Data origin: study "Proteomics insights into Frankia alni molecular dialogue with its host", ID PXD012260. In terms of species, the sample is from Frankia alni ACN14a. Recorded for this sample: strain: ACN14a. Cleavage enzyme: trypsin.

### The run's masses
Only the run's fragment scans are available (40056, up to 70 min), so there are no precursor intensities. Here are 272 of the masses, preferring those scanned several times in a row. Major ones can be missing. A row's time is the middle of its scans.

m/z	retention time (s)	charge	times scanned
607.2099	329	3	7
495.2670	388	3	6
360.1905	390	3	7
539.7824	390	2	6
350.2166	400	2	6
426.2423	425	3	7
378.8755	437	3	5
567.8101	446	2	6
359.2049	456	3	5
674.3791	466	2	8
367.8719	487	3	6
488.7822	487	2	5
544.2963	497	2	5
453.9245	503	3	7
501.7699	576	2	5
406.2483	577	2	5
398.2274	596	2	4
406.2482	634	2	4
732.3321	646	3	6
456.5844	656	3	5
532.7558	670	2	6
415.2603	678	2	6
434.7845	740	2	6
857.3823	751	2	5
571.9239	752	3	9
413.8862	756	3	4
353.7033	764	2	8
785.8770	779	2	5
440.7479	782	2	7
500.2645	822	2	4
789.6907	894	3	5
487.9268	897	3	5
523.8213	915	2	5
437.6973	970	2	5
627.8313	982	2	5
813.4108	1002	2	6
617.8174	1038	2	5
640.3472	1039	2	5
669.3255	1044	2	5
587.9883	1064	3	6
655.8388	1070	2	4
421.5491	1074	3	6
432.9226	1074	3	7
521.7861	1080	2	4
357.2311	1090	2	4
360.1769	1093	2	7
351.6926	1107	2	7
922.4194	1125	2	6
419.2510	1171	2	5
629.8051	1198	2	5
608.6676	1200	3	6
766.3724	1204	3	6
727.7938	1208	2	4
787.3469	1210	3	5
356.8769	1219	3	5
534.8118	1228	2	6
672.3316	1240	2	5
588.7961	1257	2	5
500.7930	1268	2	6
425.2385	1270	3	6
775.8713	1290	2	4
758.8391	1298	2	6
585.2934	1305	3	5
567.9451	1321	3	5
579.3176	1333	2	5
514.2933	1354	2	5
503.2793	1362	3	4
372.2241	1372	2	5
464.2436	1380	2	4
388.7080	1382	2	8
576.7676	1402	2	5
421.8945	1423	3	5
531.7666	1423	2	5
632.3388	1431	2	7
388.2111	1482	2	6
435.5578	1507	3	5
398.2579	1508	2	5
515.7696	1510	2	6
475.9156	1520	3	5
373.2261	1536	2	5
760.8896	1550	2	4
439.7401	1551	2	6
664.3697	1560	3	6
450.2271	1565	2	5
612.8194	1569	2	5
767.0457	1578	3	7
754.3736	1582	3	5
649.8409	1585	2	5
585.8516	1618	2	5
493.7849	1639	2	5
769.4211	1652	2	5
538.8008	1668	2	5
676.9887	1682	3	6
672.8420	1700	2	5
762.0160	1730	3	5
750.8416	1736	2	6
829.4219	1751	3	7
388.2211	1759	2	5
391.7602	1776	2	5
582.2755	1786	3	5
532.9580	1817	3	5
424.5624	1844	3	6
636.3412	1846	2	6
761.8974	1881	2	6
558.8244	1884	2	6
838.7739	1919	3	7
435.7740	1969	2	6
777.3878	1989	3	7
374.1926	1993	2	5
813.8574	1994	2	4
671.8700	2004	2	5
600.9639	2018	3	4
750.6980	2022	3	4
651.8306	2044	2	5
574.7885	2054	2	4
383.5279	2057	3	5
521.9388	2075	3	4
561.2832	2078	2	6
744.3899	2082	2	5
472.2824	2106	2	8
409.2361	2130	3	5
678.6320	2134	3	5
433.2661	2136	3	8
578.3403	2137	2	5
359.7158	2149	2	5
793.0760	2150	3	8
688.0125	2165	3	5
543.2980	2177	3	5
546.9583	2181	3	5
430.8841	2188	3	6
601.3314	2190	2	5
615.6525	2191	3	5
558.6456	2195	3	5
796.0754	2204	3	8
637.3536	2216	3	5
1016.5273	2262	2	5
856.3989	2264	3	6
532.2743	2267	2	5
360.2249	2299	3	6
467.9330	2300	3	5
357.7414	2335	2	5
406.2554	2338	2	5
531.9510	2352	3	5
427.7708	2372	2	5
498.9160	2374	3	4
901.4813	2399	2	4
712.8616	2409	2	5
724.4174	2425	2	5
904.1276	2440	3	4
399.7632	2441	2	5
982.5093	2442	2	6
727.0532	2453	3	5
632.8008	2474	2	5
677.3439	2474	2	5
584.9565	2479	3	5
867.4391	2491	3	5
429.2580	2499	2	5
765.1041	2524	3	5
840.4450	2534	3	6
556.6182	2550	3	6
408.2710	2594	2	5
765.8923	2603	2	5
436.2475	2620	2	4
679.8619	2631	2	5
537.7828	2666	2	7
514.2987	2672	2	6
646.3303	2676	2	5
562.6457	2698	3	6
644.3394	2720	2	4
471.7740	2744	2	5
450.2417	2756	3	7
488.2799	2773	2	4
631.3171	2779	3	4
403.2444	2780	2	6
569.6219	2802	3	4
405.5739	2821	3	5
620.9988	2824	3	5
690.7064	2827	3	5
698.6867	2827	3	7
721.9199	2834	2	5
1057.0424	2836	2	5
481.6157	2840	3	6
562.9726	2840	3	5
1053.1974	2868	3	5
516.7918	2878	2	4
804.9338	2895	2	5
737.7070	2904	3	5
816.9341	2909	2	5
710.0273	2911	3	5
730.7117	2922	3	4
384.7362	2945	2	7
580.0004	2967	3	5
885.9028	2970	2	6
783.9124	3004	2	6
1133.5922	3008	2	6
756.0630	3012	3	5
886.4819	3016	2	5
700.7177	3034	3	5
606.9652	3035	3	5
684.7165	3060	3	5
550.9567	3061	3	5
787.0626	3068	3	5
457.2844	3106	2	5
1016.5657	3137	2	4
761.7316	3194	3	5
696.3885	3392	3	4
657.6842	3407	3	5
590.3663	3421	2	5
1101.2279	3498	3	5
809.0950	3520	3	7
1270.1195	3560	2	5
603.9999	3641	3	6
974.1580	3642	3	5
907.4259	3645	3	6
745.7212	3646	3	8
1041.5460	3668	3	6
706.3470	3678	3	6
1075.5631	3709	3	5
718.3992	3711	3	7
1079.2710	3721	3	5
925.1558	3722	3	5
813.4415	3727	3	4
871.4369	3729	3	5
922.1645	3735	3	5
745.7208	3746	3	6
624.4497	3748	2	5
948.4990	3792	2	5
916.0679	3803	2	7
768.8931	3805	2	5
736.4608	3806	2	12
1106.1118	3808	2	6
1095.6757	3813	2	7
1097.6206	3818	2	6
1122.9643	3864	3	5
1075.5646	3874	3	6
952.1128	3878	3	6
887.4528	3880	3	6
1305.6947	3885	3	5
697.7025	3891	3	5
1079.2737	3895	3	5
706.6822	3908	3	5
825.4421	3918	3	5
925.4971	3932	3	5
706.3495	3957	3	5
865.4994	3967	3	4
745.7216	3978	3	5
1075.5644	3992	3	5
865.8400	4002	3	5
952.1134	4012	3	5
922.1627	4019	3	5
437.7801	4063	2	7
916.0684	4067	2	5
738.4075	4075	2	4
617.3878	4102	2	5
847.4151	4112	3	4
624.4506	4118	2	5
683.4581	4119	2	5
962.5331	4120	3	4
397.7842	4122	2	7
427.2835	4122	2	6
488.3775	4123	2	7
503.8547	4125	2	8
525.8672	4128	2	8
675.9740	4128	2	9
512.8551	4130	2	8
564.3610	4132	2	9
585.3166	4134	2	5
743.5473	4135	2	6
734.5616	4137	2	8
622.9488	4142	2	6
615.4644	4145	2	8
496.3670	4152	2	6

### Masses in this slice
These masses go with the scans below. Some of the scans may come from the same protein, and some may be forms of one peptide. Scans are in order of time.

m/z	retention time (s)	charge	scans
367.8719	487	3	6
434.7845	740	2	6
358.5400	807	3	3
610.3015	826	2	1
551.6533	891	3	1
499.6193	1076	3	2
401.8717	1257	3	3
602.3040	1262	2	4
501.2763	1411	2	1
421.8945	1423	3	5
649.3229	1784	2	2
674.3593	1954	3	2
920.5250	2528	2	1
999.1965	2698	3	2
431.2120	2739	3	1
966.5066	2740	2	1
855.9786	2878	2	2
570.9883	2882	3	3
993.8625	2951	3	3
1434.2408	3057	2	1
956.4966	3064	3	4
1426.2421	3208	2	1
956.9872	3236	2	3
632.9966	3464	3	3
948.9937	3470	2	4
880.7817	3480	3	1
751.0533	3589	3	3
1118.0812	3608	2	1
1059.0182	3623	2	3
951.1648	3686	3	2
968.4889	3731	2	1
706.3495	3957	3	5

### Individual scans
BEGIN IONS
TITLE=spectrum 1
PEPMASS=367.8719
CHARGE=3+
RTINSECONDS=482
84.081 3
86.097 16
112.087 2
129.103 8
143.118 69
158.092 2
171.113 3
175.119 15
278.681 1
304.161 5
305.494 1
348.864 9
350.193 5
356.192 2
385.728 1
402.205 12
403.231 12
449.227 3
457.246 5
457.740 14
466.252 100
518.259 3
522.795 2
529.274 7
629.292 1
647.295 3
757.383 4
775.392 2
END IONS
Top candidate: GIKREDVER
P(correct): 0.99
Peaks accounted for: y1 (175.119), y2 (304.161), y3 (403.231), y4 (518.259), y5 (647.295), y6(2+) (402.205), y7(2+) (466.252), y8(2+) (522.795), y8(3+) (348.864), b2 (171.113), b6(2+) (350.193), y1-NH3 (158.092), y5-H2O (629.292), y7-H2O(2+) (457.246), y7-NH3(2+) (457.740), a2 (143.118), int. KRED (529.274), Imm-K-NH3 (84.081), Imm-L/I (86.097), Imm-R-NH3 (112.087)

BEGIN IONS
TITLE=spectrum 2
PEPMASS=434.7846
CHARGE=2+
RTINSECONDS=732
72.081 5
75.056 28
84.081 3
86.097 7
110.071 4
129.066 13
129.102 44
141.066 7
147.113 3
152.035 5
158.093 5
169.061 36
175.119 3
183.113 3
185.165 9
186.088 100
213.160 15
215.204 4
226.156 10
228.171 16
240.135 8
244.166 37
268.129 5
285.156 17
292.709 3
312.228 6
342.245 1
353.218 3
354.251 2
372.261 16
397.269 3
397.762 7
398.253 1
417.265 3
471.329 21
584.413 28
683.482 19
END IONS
Top candidate: GQVIVKPK
P(correct): 0.99
Peaks accounted for: y1 (147.113), y2 (244.166), y3 (372.261), y4 (471.329), y5 (584.413), y5(2+) (292.709), y6 (683.482), y6(2+) (342.245), b2 (186.088), b3 (285.156), y1-H2O (129.102), y2-H2O (226.156), y3-H2O (354.251), y7-NH3(2+) (397.762), b2-NH3 (169.061), b3-NH3 (268.129), b7-NH3(2+) (353.218), a2 (158.093), int. VI-CO (185.165), int. VI (213.160), int. VK (228.171), int. VIV (312.228), Imm-V (72.081), Imm-K-NH3 (84.081), Imm-L/I (86.097)

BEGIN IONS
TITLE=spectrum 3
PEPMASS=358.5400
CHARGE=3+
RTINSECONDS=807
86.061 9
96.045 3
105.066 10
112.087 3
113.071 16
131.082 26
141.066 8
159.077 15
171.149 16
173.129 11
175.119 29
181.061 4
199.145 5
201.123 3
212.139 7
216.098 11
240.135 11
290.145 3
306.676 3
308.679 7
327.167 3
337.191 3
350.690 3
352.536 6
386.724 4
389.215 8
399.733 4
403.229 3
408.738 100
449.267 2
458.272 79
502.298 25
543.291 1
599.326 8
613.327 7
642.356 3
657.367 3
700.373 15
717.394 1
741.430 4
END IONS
Top candidate: GTVVTGRVER
P(correct): 0.99
Peaks accounted for: y1 (175.119), y3 (403.229), y5(2+) (308.679), y6 (717.394), y7(2+) (408.738), y8(2+) (458.272), b2 (159.077), y5-NH3 (599.326), y6-NH3 (700.373), y6-NH3(2+) (350.690), y7-H2O(2+) (399.733), y8-H2O(2+) (449.267), b2-H2O (141.066), b3-H2O (240.135), a2 (131.082), precursor-H2O(3+) (352.536), int. VV-CO (171.149), int. TV-CO (173.129), int. VV (199.145), int. TV (201.123), Imm-R-NH3 (112.087)

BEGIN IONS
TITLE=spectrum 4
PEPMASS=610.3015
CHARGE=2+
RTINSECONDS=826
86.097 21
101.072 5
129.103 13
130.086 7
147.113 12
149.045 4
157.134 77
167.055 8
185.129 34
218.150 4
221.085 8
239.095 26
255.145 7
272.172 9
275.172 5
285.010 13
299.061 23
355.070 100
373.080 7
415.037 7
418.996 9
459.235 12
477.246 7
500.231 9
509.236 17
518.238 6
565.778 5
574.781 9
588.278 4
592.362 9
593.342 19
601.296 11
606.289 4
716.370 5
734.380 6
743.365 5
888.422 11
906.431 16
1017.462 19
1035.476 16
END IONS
Top candidate: ALEGDKEW[+15.9949]GAK
P(correct): 0.90
Peaks accounted for: y1 (147.113), y2 (218.150), y3 (275.172), y4 (477.246), y5 (606.289), y6 (734.380), y8 (906.431), y9 (1035.476), y9(2+) (518.238), y10(2+) (574.781), b2 (185.129), y1-H2O (129.103), y1-NH3 (130.086), y4-H2O (459.235), y5-H2O (588.278), y6-H2O (716.370), y8-H2O (888.422), y9-H2O (1017.462), y9-H2O(2+) (509.236), y10-H2O(2+) (565.778), a2 (157.134), precursor-H2O(2+) (601.296), Imm-L/I (86.097)

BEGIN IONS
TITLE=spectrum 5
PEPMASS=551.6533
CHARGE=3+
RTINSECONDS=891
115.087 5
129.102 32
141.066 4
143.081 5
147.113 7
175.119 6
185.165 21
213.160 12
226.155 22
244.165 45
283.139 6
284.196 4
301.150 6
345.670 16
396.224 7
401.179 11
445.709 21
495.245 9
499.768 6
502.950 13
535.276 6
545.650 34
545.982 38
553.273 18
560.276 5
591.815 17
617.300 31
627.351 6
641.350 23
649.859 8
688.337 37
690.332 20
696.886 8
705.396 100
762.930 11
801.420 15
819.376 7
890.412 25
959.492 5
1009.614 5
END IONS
Top candidate: REDVERGQVIVKPK
P(correct): 0.90
Peaks accounted for: y1 (147.113), y2 (244.165), b3 (401.179), b9(2+) (535.276), b10(2+) (591.815), b11(2+) (641.350), b12(2+) (705.396), y1-H2O (129.102), y2-H2O (226.155), y5-NH3(2+) (284.196), b12-NH3(2+) (696.886), precursor-H2O(3+) (545.650), precursor-NH3(3+) (545.982)
Apparently also in the isolation window: LVAEHGYTGR, 2+, precursor 551.79. Ions: y1 (175.119), b2 (213.160), y5 (553.273), y6 (690.332), y7 (819.376), y8 (890.412)

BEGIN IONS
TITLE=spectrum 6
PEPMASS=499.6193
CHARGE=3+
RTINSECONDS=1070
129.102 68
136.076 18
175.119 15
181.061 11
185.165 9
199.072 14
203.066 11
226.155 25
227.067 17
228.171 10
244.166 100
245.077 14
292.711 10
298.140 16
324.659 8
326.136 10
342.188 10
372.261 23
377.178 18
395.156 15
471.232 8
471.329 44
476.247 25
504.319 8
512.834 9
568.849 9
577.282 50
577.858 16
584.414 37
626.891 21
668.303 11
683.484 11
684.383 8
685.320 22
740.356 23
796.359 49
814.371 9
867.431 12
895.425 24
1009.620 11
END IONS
Compared with scan 2, the neutral mass is about 628.28 Da heavier. Shared peaks include that scan's y2, y3, y4, y5, y5(2+) and y6. Shifted by that mass: that scan's b2 to 814.371 (b7 here).
Top candidate: EDVERGQVIVKPK
P(correct): 0.99
Peaks accounted for: y2 (244.166), y3 (372.261), y4 (471.329), y5 (584.414), y5(2+) (292.711), y6 (683.484), y9(2+) (512.834), y11(2+) (626.891), b2 (245.077), b7 (814.371), y1-H2O (129.102), y2-H2O (226.155), y9-NH3(2+) (504.319), y10-NH3(2+) (568.849), b2-H2O (227.067), b3-H2O (326.136), b6-H2O (668.303), b7-H2O (796.359), b8-H2O (895.425), int. VK (228.171), int. RGQ (342.188), int. ERGQ (471.232)

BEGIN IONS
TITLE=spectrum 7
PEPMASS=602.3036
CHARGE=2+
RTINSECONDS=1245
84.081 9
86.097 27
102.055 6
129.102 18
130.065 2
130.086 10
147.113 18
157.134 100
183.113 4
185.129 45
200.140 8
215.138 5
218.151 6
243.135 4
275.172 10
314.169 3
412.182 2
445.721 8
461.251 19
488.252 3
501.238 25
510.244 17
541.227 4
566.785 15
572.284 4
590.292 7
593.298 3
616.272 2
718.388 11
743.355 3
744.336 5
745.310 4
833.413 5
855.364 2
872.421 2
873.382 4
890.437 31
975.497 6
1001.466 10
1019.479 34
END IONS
Compared with scan 4, the neutral mass is about 16.00 Da lighter. Recurring here: scan 4's b2, y1, y2 and y3. Moved by the same mass: that scan's y4 to 461.251, y5 to 590.292, y6 to 718.388, y8 to 890.437, y9 to 1019.479.
Top candidate: ALEGDKEWGAK
P(correct): 0.99
Peaks accounted for: y1 (147.113), y2 (218.151), y3 (275.172), y4 (461.251), y5 (590.292), y6 (718.388), y7 (833.413), y8 (890.437), y8(2+) (445.721), y9 (1019.479), y9(2+) (510.244), y10(2+) (566.785), b2 (185.129), b3 (314.169), b7 (743.355), y1-H2O (129.102), y1-NH3 (130.086), y2-H2O (200.140), y5-H2O (572.284), y8-H2O (872.421), y9-H2O (1001.466), y9-H2O(2+) (501.238), a2 (157.134), precursor-H2O(2+) (593.298), int. LE-CO (215.138), int. LE (243.135), Imm-K-NH3 (84.081), Imm-L/I (86.097), Imm-E (102.055)

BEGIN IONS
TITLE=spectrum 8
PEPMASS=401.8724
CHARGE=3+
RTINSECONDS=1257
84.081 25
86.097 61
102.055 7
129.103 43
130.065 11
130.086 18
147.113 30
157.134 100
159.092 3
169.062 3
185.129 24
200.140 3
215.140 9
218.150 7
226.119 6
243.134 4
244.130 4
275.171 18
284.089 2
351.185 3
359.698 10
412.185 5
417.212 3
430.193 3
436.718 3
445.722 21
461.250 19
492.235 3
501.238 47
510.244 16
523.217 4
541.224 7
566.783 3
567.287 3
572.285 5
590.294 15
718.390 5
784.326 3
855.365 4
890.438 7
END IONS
The same neutral mass as scan 7, at another charge and at about the same time. The peaks in common include that scan's y3, y4, y5, y6, y8, y8(2+), y9(2+) and y10(2+).
Top candidate: ALEGDKEWGAK
P(correct): 0.99
Peaks accounted for: y1 (147.113), y2 (218.150), y3 (275.171), y4 (461.250), y5 (590.294), y6 (718.390), y6(2+) (359.698), y7(2+) (417.212), y8 (890.438), y8(2+) (445.722), y9(2+) (510.244), y10(2+) (566.783), b2 (185.129), y1-H2O (129.103), y1-NH3 (130.086), y2-H2O (200.140), y5-H2O (572.285), y6-NH3(2+) (351.185), y8-H2O(2+) (436.718), y9-H2O(2+) (501.238), a2 (157.134), int. LE-CO (215.140), int. LE (243.134), int. DK (244.130), int. EGDK (430.193), Imm-K-NH3 (84.081), Imm-L/I (86.097), Imm-E (102.055), Imm-W (159.092), y10(2+) M+1 (567.287)

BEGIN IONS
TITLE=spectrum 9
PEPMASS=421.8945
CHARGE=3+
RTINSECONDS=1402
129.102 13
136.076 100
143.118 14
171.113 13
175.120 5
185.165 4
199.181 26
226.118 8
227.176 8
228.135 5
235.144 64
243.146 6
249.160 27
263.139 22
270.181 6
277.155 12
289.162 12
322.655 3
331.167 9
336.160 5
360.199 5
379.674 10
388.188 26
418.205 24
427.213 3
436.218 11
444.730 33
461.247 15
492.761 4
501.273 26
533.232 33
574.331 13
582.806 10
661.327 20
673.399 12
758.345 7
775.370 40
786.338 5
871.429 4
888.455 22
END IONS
Top candidate: VYILNKDEGGR
P(correct): 0.99
Peaks accounted for: y1 (175.120), y3 (289.162), y4 (418.205), y5 (533.232), y6 (661.327), y6(2+) (331.167), y7 (775.370), y7(2+) (388.188), y8 (888.455), y8(2+) (444.730), y9(2+) (501.273), y10(2+) (582.806), b2 (263.139), y6-NH3(2+) (322.655), y7-NH3 (758.345), y7-NH3(2+) (379.674), y8-NH3 (871.429), y8-NH3(2+) (436.218), y9-NH3(2+) (492.761), a2 (235.144), int. IL-CO (199.181), int. IL (227.176), int. LN (228.135), int. NK (243.146), int. YI-CO (249.160), int. YI (277.155), Imm-Y (136.076)

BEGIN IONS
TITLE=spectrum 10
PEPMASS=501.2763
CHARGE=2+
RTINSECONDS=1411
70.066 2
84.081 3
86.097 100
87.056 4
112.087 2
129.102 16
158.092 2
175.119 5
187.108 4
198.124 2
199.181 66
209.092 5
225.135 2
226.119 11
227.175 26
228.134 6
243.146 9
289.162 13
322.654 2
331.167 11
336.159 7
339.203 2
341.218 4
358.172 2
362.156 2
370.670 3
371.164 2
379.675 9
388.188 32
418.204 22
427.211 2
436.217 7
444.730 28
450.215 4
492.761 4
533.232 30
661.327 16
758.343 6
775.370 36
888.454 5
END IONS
Relative to scan 9, this peptide measures about 262.12 Da lighter. Recurring here: that scan's y4, y5, y6, y6(2+), y7, y7(2+), y8 and y8(2+).
Top candidate: ILNKDEGGR
P(correct): 0.90
Peaks accounted for: y1 (175.119), y3 (289.162), y4 (418.204), y5 (533.232), y6 (661.327), y6(2+) (331.167), y7 (775.370), y7(2+) (388.188), y8 (888.454), y8(2+) (444.730), b2 (227.175), b3 (341.218), y1-NH3 (158.092), y6-NH3(2+) (322.654), y7-NH3 (758.343), y7-NH3(2+) (379.675), y8-NH3(2+) (436.217), a2 (199.181), precursor-NH3(2+) (492.761), int. LN (228.134), int. NK (243.146), int. NKD (358.172), Imm-K-NH3 (84.081), Imm-L/I (86.097), Imm-N (87.056), Imm-R-NH3 (112.087)

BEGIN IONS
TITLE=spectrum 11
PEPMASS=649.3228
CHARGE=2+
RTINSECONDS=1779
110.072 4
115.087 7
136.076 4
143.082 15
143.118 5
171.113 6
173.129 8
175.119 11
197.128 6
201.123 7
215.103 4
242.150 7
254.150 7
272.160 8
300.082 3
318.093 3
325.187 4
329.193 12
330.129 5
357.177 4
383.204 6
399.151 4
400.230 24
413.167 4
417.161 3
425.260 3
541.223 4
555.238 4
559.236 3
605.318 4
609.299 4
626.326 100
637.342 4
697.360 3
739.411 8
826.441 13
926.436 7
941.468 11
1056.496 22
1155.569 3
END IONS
Top candidate: AAVDDSIPEPQR
P(correct): 0.99
Peaks accounted for: y1 (175.119), y3 (400.230), y5 (626.326), y6 (739.411), y7 (826.441), y8 (941.468), y9 (1056.496), y10 (1155.569), b2 (143.082), b3 (242.150), b4 (357.177), b6 (559.236), y3-NH3 (383.204), y5-NH3 (609.299), b6-H2O (541.223), a2 (115.087), int. AV-CO (143.118), int. AV (171.113), int. SI-CO (173.129), int. SI (201.123), int. VD (215.103), int. DDS-H2O (300.082), int. DDS (318.093), int. VDD (330.129), int. VDDS (417.161)

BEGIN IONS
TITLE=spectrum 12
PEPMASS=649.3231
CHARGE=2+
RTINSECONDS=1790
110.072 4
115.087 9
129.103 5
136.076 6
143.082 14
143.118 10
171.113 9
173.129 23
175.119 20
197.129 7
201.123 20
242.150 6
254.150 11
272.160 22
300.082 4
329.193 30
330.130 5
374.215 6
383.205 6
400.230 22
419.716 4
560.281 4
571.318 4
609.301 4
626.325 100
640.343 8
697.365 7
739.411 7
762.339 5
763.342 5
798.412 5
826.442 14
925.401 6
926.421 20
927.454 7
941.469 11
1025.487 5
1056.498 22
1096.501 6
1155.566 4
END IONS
Same precursor as scan 11 and at about the same time. Shared peaks include scan 11's y1, y3, y5, y6, y7, y8, y9 and y10.
Top candidate: AAVDDSIPEPQR
P(correct): 0.99
Peaks accounted for: y1 (175.119), y3 (400.230), y5 (626.325), y6 (739.411), y7 (826.442), y8 (941.469), y9 (1056.498), y10 (1155.566), b2 (143.082), b3 (242.150), y3-NH3 (383.205), y5-NH3 (609.301), a2 (115.087), int. AV-CO (143.118), int. AV (171.113), int. SI-CO (173.129), int. SI (201.123), int. VDD (330.130)

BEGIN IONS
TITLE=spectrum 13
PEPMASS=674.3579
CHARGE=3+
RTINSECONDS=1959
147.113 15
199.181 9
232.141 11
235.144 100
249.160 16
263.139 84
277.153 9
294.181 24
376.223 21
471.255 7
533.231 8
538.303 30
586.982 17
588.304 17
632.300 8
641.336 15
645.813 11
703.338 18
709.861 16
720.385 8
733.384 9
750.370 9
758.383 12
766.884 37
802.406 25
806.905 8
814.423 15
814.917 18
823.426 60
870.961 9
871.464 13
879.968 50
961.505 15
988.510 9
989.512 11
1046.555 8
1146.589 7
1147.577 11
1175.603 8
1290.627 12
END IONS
Against scan 9, this peptide measures about 757.39 Da heavier. Shared peaks include that scan's b2. Moved by the same mass, divided by the ion's charge: scan 9's y3 to 1046.555 (y9 here), y4 to 1175.603 (y10 here), y5 to 1290.627 (y11 here), y6(2+) to 709.861 (y12(2+) here), y7(2+) to 766.884 (y13(2+) here).
Top candidate: VYILNKDEGGRHTPFFK
P(correct): 0.99
Peaks accounted for: y1 (147.113), y2 (294.181), y4 (538.303), y9 (1046.555), y10 (1175.603), y10(2+) (588.304), y11 (1290.627), y11(2+) (645.813), y12(2+) (709.861), y13(2+) (766.884), y14(2+) (823.426), y15(2+) (879.968), y15(3+) (586.982), y16(2+) (961.505), y16(3+) (641.336), b2 (263.139), b3 (376.223), y2-NH3 (277.153), y14-H2O(2+) (814.423), y14-NH3(2+) (814.917), y15-H2O(2+) (870.961), b13-H2O(2+) (733.384), a2 (235.144), int. LNKD (471.255), y15-H2O(2+) M+1 (871.464)

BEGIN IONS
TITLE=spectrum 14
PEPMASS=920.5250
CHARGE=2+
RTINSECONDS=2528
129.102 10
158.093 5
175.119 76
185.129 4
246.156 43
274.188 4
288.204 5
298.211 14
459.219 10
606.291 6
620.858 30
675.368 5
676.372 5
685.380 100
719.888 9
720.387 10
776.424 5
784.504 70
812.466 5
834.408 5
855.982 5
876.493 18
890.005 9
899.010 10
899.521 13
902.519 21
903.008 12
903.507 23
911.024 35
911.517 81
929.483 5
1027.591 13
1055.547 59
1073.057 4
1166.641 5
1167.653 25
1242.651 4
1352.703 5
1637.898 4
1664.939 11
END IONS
Top candidate: KLLDEGRAGDNVGLLLR as its M+1 isotope
P(correct): 0.99
Peaks accounted for: y1 (175.119), y2 (288.204), y7 (784.504), y8 (899.521), y10 (1027.591), y12(2+) (620.858), y13(2+) (685.380), y16(2+) (855.982), b7 (812.466), b10 (1055.547), b14(2+) (719.888), b15(2+) (776.424), b16 (1664.939), y1-NH3 (158.093), y13-H2O(2+) (676.372), precursor-H2O(2+) (911.024), precursor-NH3(2+) (911.517), b14(2+) M+1 (720.387)

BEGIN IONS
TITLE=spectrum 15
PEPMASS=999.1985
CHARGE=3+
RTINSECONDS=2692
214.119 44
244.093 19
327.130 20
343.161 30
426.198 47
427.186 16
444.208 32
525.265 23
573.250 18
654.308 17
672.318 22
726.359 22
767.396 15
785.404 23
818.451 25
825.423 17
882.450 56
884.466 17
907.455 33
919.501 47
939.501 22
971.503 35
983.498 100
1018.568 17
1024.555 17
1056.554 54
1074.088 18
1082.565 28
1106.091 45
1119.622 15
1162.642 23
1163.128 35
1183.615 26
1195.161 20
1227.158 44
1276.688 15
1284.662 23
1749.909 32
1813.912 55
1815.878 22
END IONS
Top candidate: VNETVEIVGIKPETTTTTVTGVEM[+15.9949]FRK
P(correct): 0.99
Peaks accounted for: y5 (726.359), y6 (825.423), y7 (882.450), y8 (983.498), y9 (1082.565), y10 (1183.615), y11 (1284.662), y16 (1813.912), y16(2+) (907.455), y17(2+) (971.503), y19(2+) (1056.554), y20(2+) (1106.091), y21(2+) (1162.642), y22(2+) (1227.158), y23(2+) (1276.688), b2 (214.119), b3 (343.161), b4 (444.208), b6 (672.318), b7 (785.404), b8 (884.466), y7-CH4SO (818.451), y8-CH4SO (919.501), y9-CH4SO (1018.568), y10-CH4SO (1119.622), y16-CH4SO (1749.909), y17-CH4SO(2+) (939.501), y19-CH4SO(2+) (1024.555), y20-CH4SO(2+) (1074.088), b4-H2O (426.198), b4-NH3 (427.186), b5-H2O (525.265), b6-H2O (654.308), b7-H2O (767.396), int. NE (244.093)

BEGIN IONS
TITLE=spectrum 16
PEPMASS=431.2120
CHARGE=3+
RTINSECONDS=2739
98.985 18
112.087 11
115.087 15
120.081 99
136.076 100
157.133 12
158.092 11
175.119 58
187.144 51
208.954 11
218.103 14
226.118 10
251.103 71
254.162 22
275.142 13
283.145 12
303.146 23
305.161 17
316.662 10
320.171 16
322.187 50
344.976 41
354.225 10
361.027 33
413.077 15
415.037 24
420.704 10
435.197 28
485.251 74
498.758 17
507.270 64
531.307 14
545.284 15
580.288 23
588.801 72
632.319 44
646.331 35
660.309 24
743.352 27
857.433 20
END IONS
Top candidate: N[+0.9840]YRPQFYFR
P(correct): 0.99
Peaks accounted for: y1 (175.119), y2 (322.187), y3 (485.251), y4 (632.319), y4(2+) (316.662), y6 (857.433), y7(2+) (507.270), y8(2+) (588.801), b3 (435.197), b3(2+) (218.103), b5 (660.309), y1-NH3 (158.092), y2-NH3 (305.161), y5-NH3 (743.352), y6-NH3(2+) (420.704), y7-NH3(2+) (498.758), y8-NH3(2+) (580.288), a2 (251.103), int. PQ (226.118), int. RP (254.162), int. YR (320.171), int. YRPQ (545.284), Imm-R-NH3 (112.087), Imm-F (120.081), Imm-Y (136.076)

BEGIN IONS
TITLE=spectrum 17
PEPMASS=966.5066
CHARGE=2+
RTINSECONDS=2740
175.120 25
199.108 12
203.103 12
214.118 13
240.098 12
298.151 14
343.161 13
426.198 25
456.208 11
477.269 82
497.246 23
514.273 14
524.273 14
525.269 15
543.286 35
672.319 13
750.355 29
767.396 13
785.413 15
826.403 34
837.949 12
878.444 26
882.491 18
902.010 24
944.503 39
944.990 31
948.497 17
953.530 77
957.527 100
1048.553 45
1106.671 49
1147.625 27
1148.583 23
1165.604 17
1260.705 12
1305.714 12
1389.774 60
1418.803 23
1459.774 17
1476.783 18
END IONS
Compared with scan 15, the neutral mass is about 1063.58 Da lighter. Recurring here: scan 15's b2, b3, b6 and b7. Moved by the same mass: scan 15's y16 to 750.355 (y7 here).
Top candidate: VNETVEIVGIKPETTTTT
P(correct): 0.90
Peaks accounted for: y7 (750.355), y8 (878.444), y10 (1048.553), y11 (1147.625), y12 (1260.705), y13 (1389.774), b2 (214.118), b3 (343.161), b5 (543.286), b6 (672.319), b7 (785.413), y2-H2O (203.103), b4-H2O (426.198), b5-H2O (525.269), b7-H2O (767.396)

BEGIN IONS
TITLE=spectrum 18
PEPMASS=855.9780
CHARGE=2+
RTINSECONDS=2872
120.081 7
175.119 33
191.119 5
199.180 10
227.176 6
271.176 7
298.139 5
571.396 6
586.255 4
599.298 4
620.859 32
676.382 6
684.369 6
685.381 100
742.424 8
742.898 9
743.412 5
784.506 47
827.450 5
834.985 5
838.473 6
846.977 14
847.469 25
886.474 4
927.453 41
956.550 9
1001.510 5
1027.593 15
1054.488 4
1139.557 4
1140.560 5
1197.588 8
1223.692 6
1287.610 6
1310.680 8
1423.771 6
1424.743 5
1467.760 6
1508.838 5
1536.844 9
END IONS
Top candidate: LLDEGRAGDNVGLLLR
P(correct): 0.99
Peaks accounted for: y1 (175.119), y5 (571.396), y7 (784.506), y9 (956.550), y10 (1027.593), y12(2+) (620.859), y13(2+) (685.381), y14(2+) (742.898), b2 (227.176), b6 (684.369), b9 (927.453), b11 (1140.560), b12 (1197.588), b12(2+) (599.298), b13 (1310.680), b14 (1423.771), b15 (1536.844), y2-NH3 (271.176), y12-NH3 (1223.692), y13-H2O(2+) (676.382), y14-NH3 (1467.760), a2 (199.180), a15 (1508.838), precursor-H2O(2+) (846.977), precursor-NH3(2+) (847.469)

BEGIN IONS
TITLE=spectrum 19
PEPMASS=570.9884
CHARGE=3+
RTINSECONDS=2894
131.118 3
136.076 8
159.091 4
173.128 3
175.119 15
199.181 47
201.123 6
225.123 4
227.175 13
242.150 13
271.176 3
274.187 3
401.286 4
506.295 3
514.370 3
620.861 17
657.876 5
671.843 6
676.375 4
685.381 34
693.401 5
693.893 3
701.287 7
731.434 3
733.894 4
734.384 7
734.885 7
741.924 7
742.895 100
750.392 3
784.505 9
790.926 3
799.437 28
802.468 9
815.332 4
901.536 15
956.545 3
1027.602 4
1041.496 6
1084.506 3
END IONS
The same neutral mass as scan 18, at another charge and at about the same time. Shared peaks include scan 18's b2, y1, y7, y9, y12(2+), y13(2+) and y14(2+).
Top candidate: LLDEGRAGDNVGLLLR
P(correct): 0.99
Peaks accounted for: y1 (175.119), y3 (401.286), y4 (514.370), y7 (784.505), y9 (956.545), y12(2+) (620.861), y13(2+) (685.381), y14(2+) (742.895), y15(2+) (799.437), b2 (227.175), b10 (1041.496), y2-NH3 (271.176), y13-H2O(2+) (676.375), y14-H2O(2+) (733.894), y14-NH3(2+) (734.384), y15-NH3(2+) (790.926), a2 (199.181), y14-NH3(2+) M+1 (734.885)

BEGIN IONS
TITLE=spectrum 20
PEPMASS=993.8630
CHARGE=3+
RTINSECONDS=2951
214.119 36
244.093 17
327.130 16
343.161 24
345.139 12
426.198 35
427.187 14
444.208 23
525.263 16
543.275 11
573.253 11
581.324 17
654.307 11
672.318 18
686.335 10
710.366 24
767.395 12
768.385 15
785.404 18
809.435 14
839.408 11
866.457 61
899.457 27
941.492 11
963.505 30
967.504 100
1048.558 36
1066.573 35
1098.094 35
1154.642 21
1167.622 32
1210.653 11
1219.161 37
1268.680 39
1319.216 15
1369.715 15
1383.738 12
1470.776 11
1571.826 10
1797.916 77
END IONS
Compared with scan 15, the neutral mass is about 16.01 Da lighter. Recurring here: that scan's b2, b3, b4, b6 and b7. Shifted by that mass: that scan's y5 to 710.366, y6 to 809.435, y7 to 866.457, y8 to 967.504, y9 to 1066.573.
Top candidate: VNETVEIVGIKPETTTTTVTGVEMFRK
P(correct): 0.99
Peaks accounted for: y4 (581.324), y5 (710.366), y6 (809.435), y7 (866.457), y8 (967.504), y9 (1066.573), y10 (1167.622), y11 (1268.680), y12 (1369.715), y13 (1470.776), y14 (1571.826), y16 (1797.916), y16(2+) (899.457), y17(2+) (963.505), y19(2+) (1048.558), y20(2+) (1098.094), y21(2+) (1154.642), y22(2+) (1219.161), y24(2+) (1319.216), y25(2+) (1383.738), b2 (214.119), b3 (343.161), b4 (444.208), b5 (543.275), b6 (672.318), b7 (785.404), b9 (941.492), y22-NH3(2+) (1210.653), b4-H2O (426.198), b4-NH3 (427.187), b5-H2O (525.263), b6-H2O (654.307), b7-H2O (767.395), b7-NH3 (768.385), int. NE (244.093), int. NET-H2O (327.130), int. NET (345.139)

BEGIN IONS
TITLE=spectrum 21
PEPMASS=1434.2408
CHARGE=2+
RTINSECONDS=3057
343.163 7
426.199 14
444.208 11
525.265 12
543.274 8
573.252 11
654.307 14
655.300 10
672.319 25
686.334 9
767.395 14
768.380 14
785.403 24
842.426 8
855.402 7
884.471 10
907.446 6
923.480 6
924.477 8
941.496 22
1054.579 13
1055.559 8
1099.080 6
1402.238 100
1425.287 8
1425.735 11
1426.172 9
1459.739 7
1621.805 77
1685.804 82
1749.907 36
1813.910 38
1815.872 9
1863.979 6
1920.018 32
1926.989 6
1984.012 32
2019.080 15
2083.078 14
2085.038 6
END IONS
Compared with scan 15, this peptide measures about 128.11 Da lighter. Recurring here: scan 15's b3, b4, b6, b7 and b8. Shifted by that mass, divided by the ion's charge: scan 15's y8 to 855.402 (y7 here), y16 to 1685.804 (y15 here), y17(2+) to 907.446 (y16(2+) here).
Top candidate: VNETVEIVGIKPETTTTTVTGVEM[+15.9949]FR
P(correct): 0.90
Peaks accounted for: y7 (855.402), y15 (1685.804), y16 (1813.910), y16(2+) (907.446), y17 (1926.989), y18 (1984.012), y19 (2083.078), b3 (343.163), b4 (444.208), b5 (543.274), b6 (672.319), b7 (785.403), b8 (884.471), b9 (941.496), b10 (1054.579), y15-CH4SO (1621.805), y16-CH4SO (1749.907), y18-CH4SO (1920.018), y19-CH4SO (2019.080), b4-H2O (426.199), b5-H2O (525.265), b6-H2O (654.307), b6-NH3 (655.300), b7-H2O (767.395), b7-NH3 (768.380), b9-H2O (923.480), b9-NH3 (924.477), precursor-CH4SO(2+) (1402.238), precursor-NH3(2+) (1425.735)

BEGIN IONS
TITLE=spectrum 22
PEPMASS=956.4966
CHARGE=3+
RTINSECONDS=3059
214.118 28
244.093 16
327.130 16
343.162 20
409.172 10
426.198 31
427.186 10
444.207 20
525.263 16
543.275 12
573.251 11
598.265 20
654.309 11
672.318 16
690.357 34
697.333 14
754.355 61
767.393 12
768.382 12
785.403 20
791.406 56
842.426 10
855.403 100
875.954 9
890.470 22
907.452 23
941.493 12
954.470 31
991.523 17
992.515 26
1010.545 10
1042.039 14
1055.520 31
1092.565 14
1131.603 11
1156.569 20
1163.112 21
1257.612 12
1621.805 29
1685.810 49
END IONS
Same neutral mass as scan 21, in a different charge state and at about the same time. The peaks in common include scan 21's b4, b5, b6, b7, b9, y7, y15 and y16(2+).
Top candidate: VNETVEIVGIKPETTTTTVTGVEM[+15.9949]FR
P(correct): 0.99
Peaks accounted for: y4 (598.265), y5 (697.333), y6 (754.355), y7 (855.403), y8 (954.470), y9 (1055.520), y10 (1156.569), y11 (1257.612), y15 (1685.810), y16(2+) (907.452), y18(2+) (992.515), y19(2+) (1042.039), y21(2+) (1163.112), b2 (214.118), b3 (343.162), b4 (444.207), b5 (543.275), b6 (672.318), b7 (785.403), b9 (941.493), y6-CH4SO (690.357), y7-CH4SO (791.406), y8-CH4SO (890.470), y9-CH4SO (991.523), y10-CH4SO (1092.565), y15-CH4SO (1621.805), b4-H2O (426.198), b4-NH3 (427.186), b5-H2O (525.263), b6-H2O (654.309), b7-H2O (767.393), b7-NH3 (768.382), int. NE (244.093)

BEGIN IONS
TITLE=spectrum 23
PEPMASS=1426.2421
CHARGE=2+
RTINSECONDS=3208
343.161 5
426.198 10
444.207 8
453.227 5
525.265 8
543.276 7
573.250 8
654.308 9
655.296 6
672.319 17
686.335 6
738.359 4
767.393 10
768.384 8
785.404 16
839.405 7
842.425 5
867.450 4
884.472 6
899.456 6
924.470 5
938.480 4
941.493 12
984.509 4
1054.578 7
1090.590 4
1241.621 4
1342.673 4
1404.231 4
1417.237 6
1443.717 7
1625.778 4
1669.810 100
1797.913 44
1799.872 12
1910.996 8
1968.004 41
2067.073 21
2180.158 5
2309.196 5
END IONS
Relative to scan 21, the neutral mass is about 16.00 Da lighter. The peaks in common include that scan's b3, b4, b5, b6, b7, b8, b9 and b10. Shifted by that mass, divided by the ion's charge: scan 21's y7 to 839.405, y15 to 1669.810, y16 to 1797.913, y16(2+) to 899.456, y17 to 1910.996.
Top candidate: VNETVEIVGIKPETTTTTVTGVEMFR
P(correct): 0.99
Peaks accounted for: y3 (453.227), y6 (738.359), y7 (839.405), y8 (938.480), y11 (1241.621), y12 (1342.673), y13 (1443.717), y15 (1669.810), y16 (1797.913), y16(2+) (899.456), y17 (1910.996), y18 (1968.004), y18(2+) (984.509), y19 (2067.073), y20 (2180.158), y20(2+) (1090.590), y21 (2309.196), b3 (343.161), b4 (444.207), b5 (543.276), b6 (672.319), b7 (785.404), b8 (884.472), b9 (941.493), b10 (1054.578), b4-H2O (426.198), b5-H2O (525.265), b6-H2O (654.308), b6-NH3 (655.296), b7-H2O (767.393), b7-NH3 (768.384), b8-NH3 (867.450), b9-NH3 (924.470), precursor-H2O(2+) (1417.237)

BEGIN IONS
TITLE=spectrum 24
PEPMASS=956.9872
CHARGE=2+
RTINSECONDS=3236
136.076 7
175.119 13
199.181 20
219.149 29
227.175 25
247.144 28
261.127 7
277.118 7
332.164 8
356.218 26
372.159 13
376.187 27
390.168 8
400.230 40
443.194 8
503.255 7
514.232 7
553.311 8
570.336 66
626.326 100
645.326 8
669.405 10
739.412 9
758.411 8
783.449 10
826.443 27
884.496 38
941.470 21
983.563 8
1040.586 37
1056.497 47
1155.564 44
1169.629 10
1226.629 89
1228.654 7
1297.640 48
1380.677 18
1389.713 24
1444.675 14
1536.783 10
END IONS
Relative to scan 12, the neutral mass is about 615.33 Da heavier. The peaks in common include scan 12's y1, y3, y5, y6, y7, y8, y9 and y10. Moved by the same mass: scan 12's b2 to 758.411 (b7 here).
Top candidate: LLELM[+15.9949]AAVDDSIPEPQR
P(correct): 0.99
Peaks accounted for: y1 (175.119), y3 (400.230), y5 (626.326), y6 (739.412), y7 (826.443), y8 (941.470), y9 (1056.497), y10 (1155.564), y12 (1297.640), y13 (1444.675), b2 (227.175), b3 (356.218), b7 (758.411), y13-CH4SO (1380.677), a2 (199.181), int. LM[+15.9949] (261.127), int. LM[+15.9949]A (332.164), int. ELM[+15.9949]-H2O (372.159), int. ELM[+15.9949] (390.168), int. LELM[+15.9949] (503.255)

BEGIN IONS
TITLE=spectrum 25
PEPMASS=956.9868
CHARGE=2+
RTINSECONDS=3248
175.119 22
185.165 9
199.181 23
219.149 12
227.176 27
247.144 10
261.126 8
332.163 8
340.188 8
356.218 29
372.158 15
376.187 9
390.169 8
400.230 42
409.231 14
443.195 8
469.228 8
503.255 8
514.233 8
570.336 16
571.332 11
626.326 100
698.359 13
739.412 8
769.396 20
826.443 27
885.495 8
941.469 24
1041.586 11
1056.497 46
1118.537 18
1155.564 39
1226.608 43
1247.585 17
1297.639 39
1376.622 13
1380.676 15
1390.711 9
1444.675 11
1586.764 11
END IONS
Same precursor as scan 24 and at about the same time. Recurring here: that scan's y5, y6, y7, y8, y9, y10, y12 and y13.
Top candidate: LLELM[+15.9949]AAVDDSIPEPQR
P(correct): 0.99
Peaks accounted for: y1 (175.119), y3 (400.230), y5 (626.326), y6 (739.412), y7 (826.443), y8 (941.469), y9 (1056.497), y10 (1155.564), y11 (1226.608), y12 (1297.639), y13 (1444.675), b2 (227.176), b3 (356.218), y13-CH4SO (1380.676), a2 (199.181), int. LM[+15.9949] (261.126), int. LM[+15.9949]A (332.163), int. IPE (340.188), int. ELM[+15.9949]-H2O (372.158), int. ELM[+15.9949] (390.169), int. LELM[+15.9949] (503.255)

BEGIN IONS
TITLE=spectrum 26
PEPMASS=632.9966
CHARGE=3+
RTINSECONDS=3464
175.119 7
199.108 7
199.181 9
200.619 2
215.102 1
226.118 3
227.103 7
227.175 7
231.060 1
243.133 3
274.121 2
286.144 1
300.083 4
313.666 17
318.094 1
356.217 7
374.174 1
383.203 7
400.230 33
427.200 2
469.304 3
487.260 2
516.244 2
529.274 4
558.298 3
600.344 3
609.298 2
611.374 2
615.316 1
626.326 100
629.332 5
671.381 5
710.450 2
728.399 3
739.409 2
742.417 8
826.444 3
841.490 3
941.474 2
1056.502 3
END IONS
Against scan 25, this peptide measures about 15.99 Da lighter. Recurring here: that scan's b3, y1, y3, y5, y6, y7, y8 and y9.
Top candidate: LLELMAAVDDSIPEPQR
P(correct): 0.99
Peaks accounted for: y1 (175.119), y3 (400.230), y3(2+) (200.619), y4 (529.274), y5 (626.326), y5(2+) (313.666), y6 (739.409), y7 (826.444), y8 (941.474), y9 (1056.502), b2 (227.175), b3 (356.217), b4 (469.304), b5 (600.344), b6 (671.381), b7 (742.417), b8 (841.490), y3-NH3 (383.203), y5-NH3 (609.298), a2 (199.181), int. PE-CO (199.108), int. VD (215.102), int. PQ (226.118), int. PE (227.103), int. DD (231.060), int. LE (243.133), int. MAA (274.121), int. DDS-H2O (300.083), int. DDS (318.094), int. ELM (374.174), int. LELM (487.260)

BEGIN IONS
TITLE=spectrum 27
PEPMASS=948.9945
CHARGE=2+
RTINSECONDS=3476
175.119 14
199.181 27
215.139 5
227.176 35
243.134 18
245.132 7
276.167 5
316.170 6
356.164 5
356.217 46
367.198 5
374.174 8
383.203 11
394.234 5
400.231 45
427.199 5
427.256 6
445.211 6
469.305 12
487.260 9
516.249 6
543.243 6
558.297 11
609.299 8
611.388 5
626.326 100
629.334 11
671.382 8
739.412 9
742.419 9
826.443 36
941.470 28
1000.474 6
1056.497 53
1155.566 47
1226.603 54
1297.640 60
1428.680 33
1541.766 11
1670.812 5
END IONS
Same neutral mass as scan 26, at another charge and at about the same time. The peaks in common include scan 26's b7, y1, y3, y5, y6, y7, y8 and y9.
Top candidate: LLELMAAVDDSIPEPQR
P(correct): 0.99
Peaks accounted for: y1 (175.119), y3 (400.231), y5 (626.326), y6 (739.412), y7 (826.443), y8 (941.470), y9 (1056.497), y10 (1155.566), y11 (1226.603), y12 (1297.640), y13 (1428.680), y14 (1541.766), y15 (1670.812), b2 (227.176), b3 (356.217), b4 (469.305), b6 (671.382), b7 (742.419), y3-NH3 (383.203), y5-NH3 (609.299), a2 (199.181), int. LE-CO (215.139), int. LE (243.134), int. LM (245.132), int. LMA (316.170), int. ELM-H2O (356.164), int. ELM (374.174), int. ELMA (445.211), int. LELM (487.260)

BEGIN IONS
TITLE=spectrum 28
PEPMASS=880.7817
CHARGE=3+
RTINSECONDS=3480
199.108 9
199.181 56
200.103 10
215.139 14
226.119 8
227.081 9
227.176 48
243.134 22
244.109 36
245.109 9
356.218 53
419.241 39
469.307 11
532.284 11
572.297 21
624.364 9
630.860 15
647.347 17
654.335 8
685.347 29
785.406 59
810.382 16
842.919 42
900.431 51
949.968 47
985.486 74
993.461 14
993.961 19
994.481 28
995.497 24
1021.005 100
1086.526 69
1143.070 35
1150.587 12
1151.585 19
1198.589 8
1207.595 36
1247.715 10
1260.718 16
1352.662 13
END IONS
Compared with scan 27, this peptide measures about 743.35 Da heavier. Shared peaks include that scan's b2, b3 and b4.
Top candidate: LLELMAAVDDSIPEPQRDIDRPF
P(correct): 0.99
Peaks accounted for: y3 (419.241), y5 (647.347), y9(2+) (572.297), y11(2+) (685.347), y13(2+) (785.406), y14(2+) (842.919), y15(2+) (900.431), y16(2+) (949.968), y17(2+) (985.486), y18(2+) (1021.005), y19(2+) (1086.526), y20(2+) (1143.070), y21(2+) (1207.595), b2 (227.176), b3 (356.218), b4 (469.307), y11-NH3 (1352.662), y21-H2O(2+) (1198.589), a2 (199.181), int. LE-CO (215.139), int. PQ (226.119), int. LE (243.134)

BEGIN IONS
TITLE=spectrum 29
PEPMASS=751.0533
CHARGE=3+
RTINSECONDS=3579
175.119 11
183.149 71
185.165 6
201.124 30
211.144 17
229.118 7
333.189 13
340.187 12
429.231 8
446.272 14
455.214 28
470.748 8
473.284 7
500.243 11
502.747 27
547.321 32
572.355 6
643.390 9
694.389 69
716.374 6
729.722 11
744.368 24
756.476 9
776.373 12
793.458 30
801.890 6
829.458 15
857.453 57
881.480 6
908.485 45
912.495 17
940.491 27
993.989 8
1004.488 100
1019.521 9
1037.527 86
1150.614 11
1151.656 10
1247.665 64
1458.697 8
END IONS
Top candidate: DIDRPFLM[+15.9949]PIEDVFTITGR
P(correct): 0.99
Peaks accounted for: y1 (175.119), y3 (333.189), y4 (446.272), y5 (547.321), y6 (694.389), y7 (793.458), y8 (908.485), y9 (1037.527), y10 (1150.614), y11 (1247.665), b2 (229.118), b4 (500.243), b6 (744.368), b7 (857.453), b7(2+) (429.231), b8 (1004.488), b8(2+) (502.747), b12 (1458.697), y9-H2O (1019.521), b8-CH4SO (940.491), a2 (201.124), a6 (716.374), a7 (829.458), precursor-CH4SO(3+) (729.722), int. PI-CO (183.149), int. PI (211.144), int. PIE (340.187), int. PIED (455.214)

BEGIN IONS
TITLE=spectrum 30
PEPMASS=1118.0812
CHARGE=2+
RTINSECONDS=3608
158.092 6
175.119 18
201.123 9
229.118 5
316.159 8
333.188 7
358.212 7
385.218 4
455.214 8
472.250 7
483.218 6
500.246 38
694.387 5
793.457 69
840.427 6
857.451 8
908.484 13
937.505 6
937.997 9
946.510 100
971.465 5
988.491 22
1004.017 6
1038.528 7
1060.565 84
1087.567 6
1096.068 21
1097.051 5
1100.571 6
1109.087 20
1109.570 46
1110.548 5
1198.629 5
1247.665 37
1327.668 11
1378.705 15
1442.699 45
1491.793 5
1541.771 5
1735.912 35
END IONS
Relative to scan 29, this peptide measures about 15.99 Da lighter. Recurring here: scan 29's b4, b7, y1, y3, y6, y7, y8 and y11. Shifted by that mass: that scan's b8 to 988.491, b12 to 1442.699.
Top candidate: DIDRPFLMPIEDVFTITGR
P(correct): 0.99
Peaks accounted for: y1 (175.119), y3 (333.188), y6 (694.387), y7 (793.457), y8 (908.484), y11 (1247.665), y12 (1378.705), y13 (1491.793), y15 (1735.912), y16(2+) (946.510), y17(2+) (1004.017), y18(2+) (1060.565), b2 (229.118), b4 (500.246), b7 (857.451), b8 (988.491), b10 (1198.629), b11 (1327.668), b12 (1442.699), b13 (1541.771), y1-NH3 (158.092), y3-NH3 (316.159), y16-H2O(2+) (937.505), y16-NH3(2+) (937.997), b4-NH3 (483.218), b7-NH3 (840.427), b8-NH3 (971.465), a2 (201.123), a4 (472.250), precursor-NH3(2+) (1109.570), int. PFL (358.212), int. IDR (385.218), int. PIED (455.214)

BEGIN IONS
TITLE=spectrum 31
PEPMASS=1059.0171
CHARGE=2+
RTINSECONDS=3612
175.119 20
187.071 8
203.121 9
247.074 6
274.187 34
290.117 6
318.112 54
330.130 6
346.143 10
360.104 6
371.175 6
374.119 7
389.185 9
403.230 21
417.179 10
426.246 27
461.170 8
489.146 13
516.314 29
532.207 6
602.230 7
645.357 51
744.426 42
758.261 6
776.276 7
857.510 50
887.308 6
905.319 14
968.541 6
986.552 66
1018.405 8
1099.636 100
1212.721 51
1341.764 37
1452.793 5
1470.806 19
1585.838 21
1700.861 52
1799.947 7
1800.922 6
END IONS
Top candidate: ADMVDDEEILELVELEVR
P(correct): 0.99
Peaks accounted for: y1 (175.119), y2 (274.187), y3 (403.230), y4 (516.314), y5 (645.357), y6 (744.426), y7 (857.510), y8 (986.552), y9 (1099.636), y10 (1212.721), y11 (1341.764), y12 (1470.806), y13 (1585.838), y14 (1700.861), b2 (187.071), b3 (318.112), b4 (417.179), b5 (532.207), b7 (776.276), b8 (905.319), b9 (1018.405), y8-H2O (968.541), y12-H2O (1452.793), b7-H2O (758.261), b8-H2O (887.308), a3 (290.117), a4 (389.185), int. DM (247.074), int. VDD (330.130), int. DMV (346.143), int. DDE (360.104), int. DEE (374.119), int. DMVD (461.170), int. DDEE (489.146)

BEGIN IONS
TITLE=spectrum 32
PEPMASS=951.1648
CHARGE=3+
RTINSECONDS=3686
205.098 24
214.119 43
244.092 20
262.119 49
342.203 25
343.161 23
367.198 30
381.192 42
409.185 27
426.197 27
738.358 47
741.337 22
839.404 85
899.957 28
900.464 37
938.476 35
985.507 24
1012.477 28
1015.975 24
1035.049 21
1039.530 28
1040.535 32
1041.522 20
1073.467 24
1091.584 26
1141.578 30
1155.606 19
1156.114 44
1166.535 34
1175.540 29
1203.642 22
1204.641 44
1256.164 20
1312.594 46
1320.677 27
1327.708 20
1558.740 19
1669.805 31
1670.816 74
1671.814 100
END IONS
Same neutral mass as scan 23, in a different charge state, but 8 min later. Shared peaks include scan 23's b3, y6, y7, y8 and y15.
Top candidate: VNETVEIVGIKPETTTTTVTGVEMFR
P(correct): 0.90
Peaks accounted for: y6 (738.358), y7 (839.404), y8 (938.476), y9 (1039.530), y15 (1669.805), y22(2+) (1204.641), b2 (214.119), b3 (343.161), b4-H2O (426.197), int. VEI (342.203), y9 M+1 (1040.535)
Apparently also in the isolation window: GFGFISVDGGGSDVFVHYSAIQMDGYK, 3+, precursor 951.78. Ions: b2 (205.098), b3 (262.119), y3 (367.198), b4 (409.185), y9 (1012.477), y10 (1175.540), y11 (1312.594), y13 (1558.740)

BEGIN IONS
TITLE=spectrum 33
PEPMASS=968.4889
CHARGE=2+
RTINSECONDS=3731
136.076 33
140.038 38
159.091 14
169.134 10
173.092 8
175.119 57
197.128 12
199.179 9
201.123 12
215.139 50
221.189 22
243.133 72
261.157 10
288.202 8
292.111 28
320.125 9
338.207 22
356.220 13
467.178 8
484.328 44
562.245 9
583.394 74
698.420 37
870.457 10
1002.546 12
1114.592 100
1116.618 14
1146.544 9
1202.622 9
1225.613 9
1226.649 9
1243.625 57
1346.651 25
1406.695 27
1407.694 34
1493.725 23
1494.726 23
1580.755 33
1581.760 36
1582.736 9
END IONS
Top candidate: ELLSSYEFPGDDVPVIR
P(correct): 0.99
Peaks accounted for: y1 (175.119), y2 (288.202), y4 (484.328), y5 (583.394), y6 (698.420), y8 (870.457), y10 (1114.592), y11 (1243.625), y12 (1406.695), y13 (1493.725), y14 (1580.755), b2 (243.133), b3 (356.220), y11-H2O (1225.613), b3-H2O (338.207), a2 (215.139), int. VP-CO (169.134), int. VP (197.128), int. LS (201.123), int. SSYE (467.178), Imm-Y (136.076), y12 M+1 (1407.694), y13 M+1 (1494.726), y14 M+1 (1581.760)

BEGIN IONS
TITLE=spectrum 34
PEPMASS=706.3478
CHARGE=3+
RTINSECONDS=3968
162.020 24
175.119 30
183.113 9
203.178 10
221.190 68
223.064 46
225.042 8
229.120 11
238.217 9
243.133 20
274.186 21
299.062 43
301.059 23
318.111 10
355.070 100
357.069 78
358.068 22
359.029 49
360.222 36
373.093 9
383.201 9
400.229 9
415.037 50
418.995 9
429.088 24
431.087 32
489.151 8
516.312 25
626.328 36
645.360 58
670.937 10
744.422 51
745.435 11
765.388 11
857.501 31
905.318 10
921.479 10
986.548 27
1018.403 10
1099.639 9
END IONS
The same neutral mass as scan 31, in a different charge state, but 6 min later. The peaks in common include that scan's y1, y2, y4, y5, y6, y7, y8 and y9.
Top candidate: ADMVDDEEILELVELEVR
P(correct): 0.99
Peaks accounted for: y1 (175.119), y2 (274.186), y4 (516.312), y5 (645.360), y6 (744.422), y7 (857.501), y8 (986.548), y9 (1099.639), b3 (318.111), b8 (905.318), b9 (1018.403)

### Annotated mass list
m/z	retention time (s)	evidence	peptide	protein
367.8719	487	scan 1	GIKREDVER	tuf
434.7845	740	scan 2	GQVIVKPK	tuf
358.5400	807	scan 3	GTVVTGRVER	tuf
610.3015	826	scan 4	ALEGDKEW[+15.9949]GAK	tuf
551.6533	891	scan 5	REDVERGQVIVKPK	tuf
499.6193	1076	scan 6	EDVERGQVIVKPK	tuf
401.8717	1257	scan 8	ALEGDKEWGAK	tuf
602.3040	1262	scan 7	ALEGDKEWGAK	tuf
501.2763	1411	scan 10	ILNKDEGGR	tuf
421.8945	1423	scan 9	VYILNKDEGGR	tuf
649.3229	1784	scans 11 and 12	AAVDDSIPEPQR	tuf
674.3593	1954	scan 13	VYILNKDEGGRHTPFFK	tuf
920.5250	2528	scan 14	KLLDEGRAGDNVGLLLR as its M+1 isotope	tuf
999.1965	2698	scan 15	VNETVEIVGIKPETTTTTVTGVEM[+15.9949]FRK	tuf
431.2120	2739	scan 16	N[+0.9840]YRPQFYFR	tuf
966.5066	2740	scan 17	VNETVEIVGIKPETTTTT	tuf
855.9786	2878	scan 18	LLDEGRAGDNVGLLLR	tuf
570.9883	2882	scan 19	LLDEGRAGDNVGLLLR	tuf
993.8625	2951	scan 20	VNETVEIVGIKPETTTTTVTGVEMFRK	tuf
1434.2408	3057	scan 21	VNETVEIVGIKPETTTTTVTGVEM[+15.9949]FR	tuf
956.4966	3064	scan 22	VNETVEIVGIKPETTTTTVTGVEM[+15.9949]FR	tuf
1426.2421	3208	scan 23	VNETVEIVGIKPETTTTTVTGVEMFR	tuf
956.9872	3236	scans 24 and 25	LLELM[+15.9949]AAVDDSIPEPQR	tuf
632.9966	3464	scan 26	LLELMAAVDDSIPEPQR	tuf
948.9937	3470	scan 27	LLELMAAVDDSIPEPQR	tuf
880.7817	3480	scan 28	LLELMAAVDDSIPEPQRDIDRPF	tuf
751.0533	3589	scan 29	DIDRPFLM[+15.9949]PIEDVFTITGR	tuf
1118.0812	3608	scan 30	DIDRPFLMPIEDVFTITGR	tuf
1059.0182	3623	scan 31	ADMVDDEEILELVELEVR	tuf
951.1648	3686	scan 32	VNETVEIVGIKPETTTTTVTGVEMFR	tuf
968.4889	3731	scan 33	ELLSSYEFPGDDVPVIR	tuf
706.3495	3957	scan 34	ADMVDDEEILELVELEVR	tuf

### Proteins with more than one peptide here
- Scans 1, 2, 3, 4, 5, 6, 7, 8, 9, 10, 11, 12, 13, 14, 15, 16, 17, 18, 19, 20, 21, 22, 23, 24, 25, 26, 27, 28, 29, 30, 31, 32, 33 and 34: 21 peptides of Elongation factor Tu (tuf, Q0RRS3). These scans cover residues 140-174, 180-236, 241-300 and 312-337 of its 397 residues.